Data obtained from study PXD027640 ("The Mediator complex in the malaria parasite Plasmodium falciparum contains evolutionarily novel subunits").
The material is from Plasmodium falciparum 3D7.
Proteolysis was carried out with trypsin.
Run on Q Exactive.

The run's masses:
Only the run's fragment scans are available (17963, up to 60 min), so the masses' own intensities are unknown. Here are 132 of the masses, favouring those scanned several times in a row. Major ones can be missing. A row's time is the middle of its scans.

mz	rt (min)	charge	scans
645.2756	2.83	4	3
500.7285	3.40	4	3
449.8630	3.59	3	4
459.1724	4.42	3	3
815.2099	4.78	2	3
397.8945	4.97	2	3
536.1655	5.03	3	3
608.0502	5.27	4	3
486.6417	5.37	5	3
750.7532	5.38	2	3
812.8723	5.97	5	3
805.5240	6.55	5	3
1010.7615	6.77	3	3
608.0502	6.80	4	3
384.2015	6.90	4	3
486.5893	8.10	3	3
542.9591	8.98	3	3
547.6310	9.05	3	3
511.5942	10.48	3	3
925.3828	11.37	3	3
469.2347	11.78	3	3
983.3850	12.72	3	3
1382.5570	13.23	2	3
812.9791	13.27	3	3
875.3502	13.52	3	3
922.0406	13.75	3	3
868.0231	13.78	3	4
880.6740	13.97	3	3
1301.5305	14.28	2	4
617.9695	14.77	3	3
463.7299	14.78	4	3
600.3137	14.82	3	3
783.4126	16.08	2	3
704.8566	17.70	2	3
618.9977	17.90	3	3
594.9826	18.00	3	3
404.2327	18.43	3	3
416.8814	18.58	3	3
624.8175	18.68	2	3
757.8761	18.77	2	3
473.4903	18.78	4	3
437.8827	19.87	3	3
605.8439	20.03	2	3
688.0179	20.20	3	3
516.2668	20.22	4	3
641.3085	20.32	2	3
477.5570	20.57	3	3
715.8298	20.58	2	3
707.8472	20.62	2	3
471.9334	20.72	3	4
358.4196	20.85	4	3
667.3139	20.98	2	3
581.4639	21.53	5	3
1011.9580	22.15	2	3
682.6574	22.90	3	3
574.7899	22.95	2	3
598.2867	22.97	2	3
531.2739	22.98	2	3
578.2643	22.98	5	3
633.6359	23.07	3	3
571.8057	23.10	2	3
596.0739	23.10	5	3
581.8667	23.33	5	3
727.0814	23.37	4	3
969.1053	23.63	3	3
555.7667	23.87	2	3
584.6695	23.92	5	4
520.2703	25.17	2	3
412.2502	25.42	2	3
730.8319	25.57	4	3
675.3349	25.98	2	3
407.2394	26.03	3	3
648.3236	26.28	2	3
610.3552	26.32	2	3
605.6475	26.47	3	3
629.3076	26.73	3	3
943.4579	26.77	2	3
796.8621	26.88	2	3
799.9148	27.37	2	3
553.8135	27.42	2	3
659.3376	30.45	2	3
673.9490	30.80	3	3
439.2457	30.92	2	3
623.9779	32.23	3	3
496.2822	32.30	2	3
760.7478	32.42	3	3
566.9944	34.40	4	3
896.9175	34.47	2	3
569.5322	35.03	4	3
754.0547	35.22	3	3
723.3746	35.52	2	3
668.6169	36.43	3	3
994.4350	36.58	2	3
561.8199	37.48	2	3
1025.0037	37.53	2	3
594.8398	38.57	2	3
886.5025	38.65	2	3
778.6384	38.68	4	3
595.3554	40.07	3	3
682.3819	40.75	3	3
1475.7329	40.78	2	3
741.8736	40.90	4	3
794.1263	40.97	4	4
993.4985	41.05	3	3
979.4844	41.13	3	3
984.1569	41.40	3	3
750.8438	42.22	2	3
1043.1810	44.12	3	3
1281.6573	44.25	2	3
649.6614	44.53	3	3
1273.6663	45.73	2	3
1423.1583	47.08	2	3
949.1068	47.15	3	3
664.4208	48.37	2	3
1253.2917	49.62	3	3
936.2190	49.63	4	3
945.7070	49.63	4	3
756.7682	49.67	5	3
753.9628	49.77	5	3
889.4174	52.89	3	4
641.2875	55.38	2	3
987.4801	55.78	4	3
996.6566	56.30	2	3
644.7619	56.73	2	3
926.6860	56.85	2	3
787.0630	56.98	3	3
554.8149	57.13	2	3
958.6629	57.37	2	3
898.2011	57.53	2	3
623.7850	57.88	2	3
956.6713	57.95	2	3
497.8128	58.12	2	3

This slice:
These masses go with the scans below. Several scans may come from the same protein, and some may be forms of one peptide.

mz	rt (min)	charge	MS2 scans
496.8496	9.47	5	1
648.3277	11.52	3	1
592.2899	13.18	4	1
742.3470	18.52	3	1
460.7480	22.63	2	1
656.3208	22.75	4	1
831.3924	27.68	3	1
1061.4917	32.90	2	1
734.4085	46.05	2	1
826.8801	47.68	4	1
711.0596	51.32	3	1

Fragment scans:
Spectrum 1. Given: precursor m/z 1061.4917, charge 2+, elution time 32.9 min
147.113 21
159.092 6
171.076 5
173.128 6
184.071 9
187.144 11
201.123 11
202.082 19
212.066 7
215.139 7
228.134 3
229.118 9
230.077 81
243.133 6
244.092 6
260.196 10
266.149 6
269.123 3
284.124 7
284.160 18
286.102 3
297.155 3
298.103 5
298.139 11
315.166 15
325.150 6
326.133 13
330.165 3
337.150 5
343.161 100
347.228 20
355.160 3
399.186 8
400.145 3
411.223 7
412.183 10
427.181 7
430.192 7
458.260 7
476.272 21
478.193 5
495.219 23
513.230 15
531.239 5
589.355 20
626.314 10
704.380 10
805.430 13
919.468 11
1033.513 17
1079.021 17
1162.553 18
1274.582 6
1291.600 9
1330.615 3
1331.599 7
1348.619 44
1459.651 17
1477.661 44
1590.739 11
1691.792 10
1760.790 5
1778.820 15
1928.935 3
Identified fragments: 147.113 = y1, 173.128 = IS-CO internal, 187.144 = TI-CO internal, 201.123 = IS internal, 202.082 = a2, 212.066 = b2-H2O, 215.139 = TI internal, 229.118 = DI internal, 230.077 = b2, 243.133 = IE internal, 244.092 = EN internal, 260.196 = y2, 315.166 = a3, 325.150 = b3-H2O, 326.133 = b3-NH3, 330.165 = TDI internal, 343.161 = b3, 347.228 = y3, 412.183 = b4-H2O, 430.192 = b4, 458.260 = y4-H2O, 476.272 = y4, 513.230 = b5-H2O, 531.239 = b5, 589.355 = y5, 626.314 = b6-H2O, 704.380 = y6, 805.430 = y7, 919.468 = y8, 1033.513 = y9, 1162.553 = y10, 1274.582 = y11-NH3, 1291.600 = y11, 1330.615 = y12-H2O, 1331.599 = y12-NH3, 1348.619 = y12, 1459.651 = y13-H2O, 1477.661 = y13, 1590.739 = y14, 1691.792 = y15, 1778.820 = y16
Plausible peptides:
1. NDISTIEGEENNTDIESIK with an M+1 precursor (high)
Source protein: Nucleolar preribosomal GTPase, putative (PF3D7_0528800, Q8I3H9)

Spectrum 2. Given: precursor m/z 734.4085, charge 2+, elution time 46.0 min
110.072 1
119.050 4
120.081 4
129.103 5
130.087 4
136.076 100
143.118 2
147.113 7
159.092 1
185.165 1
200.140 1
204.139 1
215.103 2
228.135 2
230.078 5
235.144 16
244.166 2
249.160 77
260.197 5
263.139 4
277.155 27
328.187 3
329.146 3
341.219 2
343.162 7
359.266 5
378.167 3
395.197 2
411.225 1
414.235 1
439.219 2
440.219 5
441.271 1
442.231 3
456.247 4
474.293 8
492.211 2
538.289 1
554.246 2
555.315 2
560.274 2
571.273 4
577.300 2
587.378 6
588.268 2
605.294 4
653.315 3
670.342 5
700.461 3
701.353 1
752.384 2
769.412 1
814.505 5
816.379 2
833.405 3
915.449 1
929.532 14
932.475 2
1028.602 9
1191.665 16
Identified fragments: 129.103 = y1-H2O, 130.087 = y1-NH3, 136.076 = imm Y, 147.113 = y1, 200.140 = NL-CO internal, 215.103 = VD internal, 228.135 = NL internal, 230.078 = DN internal, 235.144 = YV-CO internal, 249.160 = a2, 260.197 = y2, 263.139 = YV internal, 277.155 = b2, 328.187 = LDV internal, 329.146 = VDN internal, 341.219 = NLL internal, 343.162 = DNL internal, 359.266 = y3, 378.167 = YVD internal, 440.219 = b3, 441.271 = LLDV internal, 442.231 = VDNL internal, 456.247 = DNLL internal, 474.293 = y4, 492.211 = YVDN internal, 587.378 = y5, 700.461 = y6, 814.505 = y7, 929.532 = y8, 1028.602 = y9, 1191.665 = y10
Plausible peptides:
1. YIYVDNLLDVIK (high)
Source protein: Nucleolar preribosomal GTPase, putative (PF3D7_0528800, Q8I3H9)

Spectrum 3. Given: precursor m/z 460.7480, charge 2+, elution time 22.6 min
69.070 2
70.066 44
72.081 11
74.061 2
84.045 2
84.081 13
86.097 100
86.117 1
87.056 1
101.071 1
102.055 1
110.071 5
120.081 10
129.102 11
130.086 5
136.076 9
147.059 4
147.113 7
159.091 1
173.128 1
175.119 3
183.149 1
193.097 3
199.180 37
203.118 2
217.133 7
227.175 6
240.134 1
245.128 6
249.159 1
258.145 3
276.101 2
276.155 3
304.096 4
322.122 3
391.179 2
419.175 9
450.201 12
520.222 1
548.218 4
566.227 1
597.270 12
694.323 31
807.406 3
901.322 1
Identified fragments: nothing assigned
Plausible peptides: not identified

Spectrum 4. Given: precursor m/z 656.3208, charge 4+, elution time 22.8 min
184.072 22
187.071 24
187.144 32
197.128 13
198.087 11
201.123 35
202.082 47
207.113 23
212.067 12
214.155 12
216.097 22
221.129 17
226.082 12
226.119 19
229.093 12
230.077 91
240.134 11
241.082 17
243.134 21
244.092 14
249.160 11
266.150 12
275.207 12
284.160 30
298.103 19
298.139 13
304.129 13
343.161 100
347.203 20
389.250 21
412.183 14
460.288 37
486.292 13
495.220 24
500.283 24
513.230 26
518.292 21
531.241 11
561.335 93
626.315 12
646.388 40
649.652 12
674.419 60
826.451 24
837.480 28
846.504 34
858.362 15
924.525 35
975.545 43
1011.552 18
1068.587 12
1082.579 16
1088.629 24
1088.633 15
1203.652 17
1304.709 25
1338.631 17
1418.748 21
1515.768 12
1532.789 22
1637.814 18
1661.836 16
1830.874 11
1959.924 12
Identified fragments: 187.071 = EG internal, 198.087 = NT-H2O internal, 201.123 = IS internal, 202.082 = a2, 212.067 = b2-H2O, 216.097 = NT internal, 226.082 = EN-H2O internal, 229.093 = NN internal, 230.077 = b2, 243.134 = IE internal, 244.092 = EN internal, 275.207 = y2, 343.161 = b3, 389.250 = y3, 412.183 = b4-H2O, 500.283 = y4-H2O, 513.230 = b5-H2O, 518.292 = y4, 531.241 = b5, 626.315 = b6-H2O, 646.388 = y5, 846.504 = y7, 975.545 = y8, 1088.629 = y9, 1203.652 = y10, 1304.709 = y11, 1418.748 = y12, 1515.768 = y13-NH3, 1532.789 = y13, 1661.836 = y14, 1830.874 = y16-NH3, 1959.924 = y17-NH3
Plausible peptides:
1. NDISTIEGEENNTDIESIKENKK with an M+2 precursor (high)
Source protein: Nucleolar preribosomal GTPase, putative (PF3D7_0528800, Q8I3H9)

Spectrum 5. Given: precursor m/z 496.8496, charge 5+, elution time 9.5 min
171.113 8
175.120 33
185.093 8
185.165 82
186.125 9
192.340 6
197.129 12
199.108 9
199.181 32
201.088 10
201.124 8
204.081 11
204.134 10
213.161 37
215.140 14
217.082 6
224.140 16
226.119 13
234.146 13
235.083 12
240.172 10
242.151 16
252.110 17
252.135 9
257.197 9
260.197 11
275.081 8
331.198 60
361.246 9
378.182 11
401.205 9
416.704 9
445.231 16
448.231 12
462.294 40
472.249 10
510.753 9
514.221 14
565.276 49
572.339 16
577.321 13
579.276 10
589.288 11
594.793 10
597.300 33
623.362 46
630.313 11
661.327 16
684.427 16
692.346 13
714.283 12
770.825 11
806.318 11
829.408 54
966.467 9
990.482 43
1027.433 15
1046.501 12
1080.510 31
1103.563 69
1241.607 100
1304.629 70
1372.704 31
Identified fragments: 240.172 = b2-NH3, 257.197 = b2, 260.197 = y2, 361.246 = y3, 462.294 = y4, 572.339 = b5, 577.321 = y5, 597.300 = y10 2+, 661.327 = y11 2+, 692.346 = y6, 829.408 = y7, 966.467 = y8, 1046.501 = b9, 1080.510 = y9, 1304.629 = y11-NH3
Plausible peptides:
1. KKDVTNC[Carbamidomethyl]AEIQINHHDDTTIK (high)
Source protein: Nucleolar preribosomal GTPase, putative (PF3D7_0528800, Q8I3H9)

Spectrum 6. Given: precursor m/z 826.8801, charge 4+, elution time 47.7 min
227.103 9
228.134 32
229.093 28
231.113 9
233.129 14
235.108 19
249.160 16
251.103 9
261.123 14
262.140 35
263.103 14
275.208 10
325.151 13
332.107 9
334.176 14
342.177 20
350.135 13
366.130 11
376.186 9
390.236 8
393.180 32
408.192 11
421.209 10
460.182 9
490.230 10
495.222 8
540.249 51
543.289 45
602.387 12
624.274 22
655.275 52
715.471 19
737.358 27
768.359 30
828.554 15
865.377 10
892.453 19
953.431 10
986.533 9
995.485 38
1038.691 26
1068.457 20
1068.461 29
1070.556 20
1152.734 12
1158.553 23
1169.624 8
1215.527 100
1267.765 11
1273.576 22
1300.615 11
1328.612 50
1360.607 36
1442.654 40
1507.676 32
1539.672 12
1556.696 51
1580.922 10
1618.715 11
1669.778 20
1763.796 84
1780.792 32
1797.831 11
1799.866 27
Identified fragments: 228.134 = IN internal, 229.093 = NN internal, 235.108 = b4-H2O 2+, 262.140 = y2, 263.103 = DF internal, 332.107 = TDD internal, 342.177 = INN internal, 350.135 = FSD internal, 366.130 = SDY internal, 376.186 = DFI internal, 393.180 = y3, 490.230 = DFIN internal, 495.222 = DEHI internal, 540.249 = y4, 624.274 = b5, 655.275 = y5, 737.358 = b6, 768.359 = y6, 865.377 = y7-NH3, 953.431 = b8, 995.485 = y8, 1068.461 = b9, 1158.553 = y9, 1215.527 = b10, 1273.576 = y10, 1300.615 = a11, 1328.612 = b11, 1360.607 = y11, 1442.654 = b12, 1507.676 = y12, 1539.672 = b13-NH3, 1556.696 = b13, 1618.715 = y13-NH3, 1669.778 = b14, 1797.831 = b15
Plausible peptides:
1. NKDEHITDDFINNLQFSDYINLDFMDK (high)
Source protein: Nucleolar preribosomal GTPase, putative (PF3D7_0528800, Q8I3H9)

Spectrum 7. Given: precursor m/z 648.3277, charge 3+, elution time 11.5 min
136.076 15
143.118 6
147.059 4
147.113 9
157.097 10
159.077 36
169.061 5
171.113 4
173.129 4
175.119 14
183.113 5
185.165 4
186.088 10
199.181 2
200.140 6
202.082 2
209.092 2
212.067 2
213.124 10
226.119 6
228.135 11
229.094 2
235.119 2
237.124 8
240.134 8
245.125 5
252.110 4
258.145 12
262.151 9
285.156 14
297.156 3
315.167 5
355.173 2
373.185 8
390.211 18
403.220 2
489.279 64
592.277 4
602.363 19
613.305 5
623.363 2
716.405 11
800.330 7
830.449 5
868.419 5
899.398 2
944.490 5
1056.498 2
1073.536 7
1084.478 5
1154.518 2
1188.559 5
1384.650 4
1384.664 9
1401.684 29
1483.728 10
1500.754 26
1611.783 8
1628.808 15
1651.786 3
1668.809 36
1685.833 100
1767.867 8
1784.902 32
Identified fragments: 143.118 = AV-CO internal, 157.097 = VG internal, 159.077 = b2, 171.113 = AV internal, 175.119 = y1, 186.088 = GQ internal, 200.140 = QV-CO internal, 228.135 = QV internal, 229.094 = NN internal, 240.134 = b3-H2O, 245.125 = y2-NH3, 258.145 = b3, 262.151 = y2, 285.156 = VGQ internal, 297.156 = b4-H2O, 315.167 = b4, 373.185 = y3-NH3, 390.211 = y3, 489.279 = y4, 602.363 = y5, 716.405 = y6, 830.449 = y7, 944.490 = y8, 1073.536 = y9, 1188.559 = y10, 1384.650 = y12-NH3, 1401.684 = y12, 1483.728 = y13-NH3, 1500.754 = y13, 1611.783 = y14-NH3, 1628.808 = y14, 1668.809 = y15-NH3, 1685.833 = y15, 1767.867 = y16-NH3, 1784.902 = y16
Plausible peptides:
1. SAVGQVGRDENNNIVQSR (high)
Source protein: Transcription elongation factor SPT5, putative (PF3D7_0610900, C6KSV4)

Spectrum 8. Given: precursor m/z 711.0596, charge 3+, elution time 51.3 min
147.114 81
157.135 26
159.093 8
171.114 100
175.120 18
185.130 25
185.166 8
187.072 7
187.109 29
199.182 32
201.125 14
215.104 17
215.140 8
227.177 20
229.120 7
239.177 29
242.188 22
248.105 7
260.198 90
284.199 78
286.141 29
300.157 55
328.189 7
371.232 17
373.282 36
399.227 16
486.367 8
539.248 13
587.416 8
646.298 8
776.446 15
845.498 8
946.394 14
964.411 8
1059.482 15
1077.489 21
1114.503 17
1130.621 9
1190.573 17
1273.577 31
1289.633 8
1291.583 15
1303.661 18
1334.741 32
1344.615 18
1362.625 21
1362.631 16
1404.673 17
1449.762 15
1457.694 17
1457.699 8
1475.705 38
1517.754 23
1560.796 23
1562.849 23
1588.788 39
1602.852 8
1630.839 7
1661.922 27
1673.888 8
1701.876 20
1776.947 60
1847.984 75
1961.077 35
Identified fragments: 147.114 = y1, 157.135 = LA-CO internal, 171.114 = b2, 185.130 = LA internal, 187.072 = AD internal, 187.109 = DV-CO internal, 199.182 = LL-CO internal, 201.125 = ID-CO internal, 215.104 = DV internal, 215.140 = TL internal, 227.177 = LL internal, 229.120 = ID internal, 242.188 = y2-H2O, 260.198 = y2, 284.199 = b3, 286.141 = ADV internal, 300.157 = LAD internal, 328.189 = DVI internal, 373.282 = y3, 399.227 = LADV internal, 486.367 = y4, 587.416 = y5, 1334.741 = y11, 1449.762 = y12, 1562.849 = y13, 1661.922 = y14, 1776.947 = y15, 1847.984 = y16, 1961.077 = y17
Plausible peptides:
1. GLLADVIDAERDEFTLLLK (high)
Source protein: Transcription elongation factor SPT5, putative (PF3D7_0610900, C6KSV4)

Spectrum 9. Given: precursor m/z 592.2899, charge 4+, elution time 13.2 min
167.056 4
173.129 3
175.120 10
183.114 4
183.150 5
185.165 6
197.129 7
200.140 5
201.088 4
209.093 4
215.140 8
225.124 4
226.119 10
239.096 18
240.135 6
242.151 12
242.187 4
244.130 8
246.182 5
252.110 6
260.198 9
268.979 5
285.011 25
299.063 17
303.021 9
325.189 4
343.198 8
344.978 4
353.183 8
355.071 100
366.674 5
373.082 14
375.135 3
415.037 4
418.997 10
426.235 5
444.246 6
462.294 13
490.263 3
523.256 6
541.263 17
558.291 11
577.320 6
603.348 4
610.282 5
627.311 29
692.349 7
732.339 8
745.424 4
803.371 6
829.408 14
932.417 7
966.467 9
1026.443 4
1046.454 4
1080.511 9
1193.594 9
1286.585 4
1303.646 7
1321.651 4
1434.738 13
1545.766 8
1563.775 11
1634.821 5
Relative to scan 5, the neutral mass is about 114.08 Da lighter. The peaks in common include scan 5's y2, y4, y5, y6, y7, y8 and y9. Moved by the same mass: that scan's b9 to 932.417 (b8 here).
Identified fragments: 226.119 = b2-H2O, 242.187 = y2-H2O, 244.130 = b2, 260.198 = y2, 325.189 = b3-H2O, 343.198 = b3, 366.674 = b6 2+, 375.135 = C[Propionamide]AE internal, 426.235 = b4-H2O, 444.246 = b4, 462.294 = y4, 523.256 = b9 2+, 541.263 = b5-NH3, 558.291 = b5, 577.320 = y5, 692.349 = y6, 732.339 = b6, 803.371 = b7, 829.408 = y7, 932.417 = b8, 966.467 = y8, 1080.511 = y9, 1193.594 = y10, 1303.646 = y11-H2O, 1321.651 = y11, 1434.738 = y12, 1545.766 = y13-H2O, 1563.775 = y13, 1634.821 = y14
Plausible peptides:
1. KDVTNC[Propionamide]AEIQINHHDDTTIK (fairly high)
Source protein: Nucleolar preribosomal GTPase, putative (PF3D7_0528800, Q8I3H9)

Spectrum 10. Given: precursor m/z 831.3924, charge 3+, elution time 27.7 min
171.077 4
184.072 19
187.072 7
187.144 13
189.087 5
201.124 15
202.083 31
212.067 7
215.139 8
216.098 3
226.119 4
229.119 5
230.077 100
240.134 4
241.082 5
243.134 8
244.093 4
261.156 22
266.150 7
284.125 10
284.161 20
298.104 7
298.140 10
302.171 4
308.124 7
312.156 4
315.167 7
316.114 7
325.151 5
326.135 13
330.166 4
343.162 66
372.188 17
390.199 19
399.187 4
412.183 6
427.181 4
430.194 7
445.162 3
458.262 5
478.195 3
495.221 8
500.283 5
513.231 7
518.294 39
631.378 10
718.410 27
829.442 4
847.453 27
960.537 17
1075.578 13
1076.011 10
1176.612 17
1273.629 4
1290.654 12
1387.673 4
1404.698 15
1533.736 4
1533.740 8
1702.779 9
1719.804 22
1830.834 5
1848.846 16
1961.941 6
Identified fragments: 171.077 = ST-H2O internal, 187.072 = EG internal, 187.144 = TI-CO internal, 189.087 = ST internal, 201.124 = IS internal, 202.083 = a2, 212.067 = b2-H2O, 215.139 = TI internal, 216.098 = NT internal, 229.119 = DI internal, 230.077 = b2, 243.134 = IE internal, 244.093 = EN internal, 261.156 = y2, 284.161 = IST-H2O internal, 298.104 = EGE-H2O internal, 302.171 = IST internal, 312.156 = TDI-H2O internal, 315.167 = a3, 316.114 = EGE internal, 325.151 = b3-H2O, 326.135 = b3-NH3, 330.166 = TDI internal, 343.162 = b3, 372.188 = y3-H2O, 390.199 = y3, 412.183 = b4-H2O, 430.194 = b4, 458.262 = ESIK internal, 500.283 = y4-H2O, 513.231 = b5-H2O, 518.294 = y4, 631.378 = y5, 718.410 = y6, 829.442 = y7-H2O, 847.453 = y7, 960.537 = y8, 1176.612 = y10, 1273.629 = y11-NH3, 1290.654 = y11, 1387.673 = y12-NH3, 1404.698 = y12, 1533.740 = y13, 1702.779 = y15-NH3, 1719.804 = y15, 1830.834 = y16-H2O, 1848.846 = y16, 1961.941 = y17
Plausible peptides:
1. NDISTIEGEENNTDIESIKENK (high)
Source protein: Nucleolar preribosomal GTPase, putative (PF3D7_0528800, Q8I3H9)

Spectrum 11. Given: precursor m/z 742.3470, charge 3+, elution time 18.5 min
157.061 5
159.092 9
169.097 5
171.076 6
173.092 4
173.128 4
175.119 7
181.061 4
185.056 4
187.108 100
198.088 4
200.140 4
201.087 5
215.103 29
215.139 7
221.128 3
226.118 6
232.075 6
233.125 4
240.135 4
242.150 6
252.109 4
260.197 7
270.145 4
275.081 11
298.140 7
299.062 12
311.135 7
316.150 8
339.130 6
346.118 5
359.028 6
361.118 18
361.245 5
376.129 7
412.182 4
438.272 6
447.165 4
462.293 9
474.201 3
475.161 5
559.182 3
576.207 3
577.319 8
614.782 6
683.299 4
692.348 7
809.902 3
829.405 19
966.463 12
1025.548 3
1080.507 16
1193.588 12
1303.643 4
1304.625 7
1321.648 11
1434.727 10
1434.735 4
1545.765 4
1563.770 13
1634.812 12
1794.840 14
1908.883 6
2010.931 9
Identified fragments: 173.092 = AE-CO internal, 187.108 = a2, 201.087 = AE internal, 215.103 = b2, 215.139 = TI internal, 232.075 = C[Carbamidomethyl]A internal, 242.150 = IQ internal, 252.109 = NH internal, 260.197 = y2, 275.081 = NC[Carbamidomethyl] internal, 298.140 = b3-H2O, 316.150 = b3, 346.118 = NC[Carbamidomethyl]A internal, 361.118 = C[Carbamidomethyl]AE internal, 361.245 = y3, 376.129 = TNC[Carbamidomethyl] internal, 412.182 = b4-H2O, 447.165 = TNC[Carbamidomethyl]A internal, 462.293 = y4, 474.201 = C[Carbamidomethyl]AEI internal, 475.161 = NC[Carbamidomethyl]AE internal, 577.319 = y5, 692.348 = y6, 829.405 = y7, 966.463 = y8, 1080.507 = y9, 1193.588 = y10, 1303.643 = y11-H2O, 1304.625 = y11-NH3, 1321.648 = y11, 1434.735 = y12, 1545.765 = y13-H2O, 1563.770 = y13, 1634.812 = y14, 1794.840 = y15, 1908.883 = y16
Plausible peptides:
1. DVTNC[Carbamidomethyl]AEIQINHHDDTTIK with an M+1 precursor (high)
Source protein: Nucleolar preribosomal GTPase, putative (PF3D7_0528800, Q8I3H9)

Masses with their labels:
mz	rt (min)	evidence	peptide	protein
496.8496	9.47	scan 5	KKDVTNC[Carbamidomethyl]AEIQINHHDDTTIK	Nucleolar preribosomal GTPase, putative (Q8I3H9)
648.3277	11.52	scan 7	SAVGQVGRDENNNIVQSR	Transcription elongation factor SPT5, putative (C6KSV4)
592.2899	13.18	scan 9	KDVTNC[Propionamide]AEIQINHHDDTTIK	Nucleolar preribosomal GTPase, putative (Q8I3H9)
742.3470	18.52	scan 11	DVTNC[Carbamidomethyl]AEIQINHHDDTTIK with an M+1 precursor	Nucleolar preribosomal GTPase, putative (Q8I3H9)
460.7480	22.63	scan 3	unlabelled	-
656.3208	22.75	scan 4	NDISTIEGEENNTDIESIKENKK with an M+2 precursor	Nucleolar preribosomal GTPase, putative (Q8I3H9)
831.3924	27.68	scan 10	NDISTIEGEENNTDIESIKENK	Nucleolar preribosomal GTPase, putative (Q8I3H9)
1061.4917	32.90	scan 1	NDISTIEGEENNTDIESIK with an M+1 precursor	Nucleolar preribosomal GTPase, putative (Q8I3H9)
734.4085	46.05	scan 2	YIYVDNLLDVIK	Nucleolar preribosomal GTPase, putative (Q8I3H9)
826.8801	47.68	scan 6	NKDEHITDDFINNLQFSDYINLDFMDK	Nucleolar preribosomal GTPase, putative (Q8I3H9)
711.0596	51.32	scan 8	GLLADVIDAERDEFTLLLK	Transcription elongation factor SPT5, putative (C6KSV4)

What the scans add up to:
- Scans 1, 2, 4, 5, 6, 9, 10 and 11: 8 peptides of Nucleolar preribosomal GTPase, putative (PF3D7_0528800, Q8I3H9). These scans cover residues 74-94, 102-124, 128-154 and 173-184 of its 537 residues.
- Scans 7 and 8: 2 peptides of Transcription elongation factor SPT5, putative (PF3D7_0610900, C6KSV4). These scans cover residues 782-799 and 894-912 of its 1280 residues.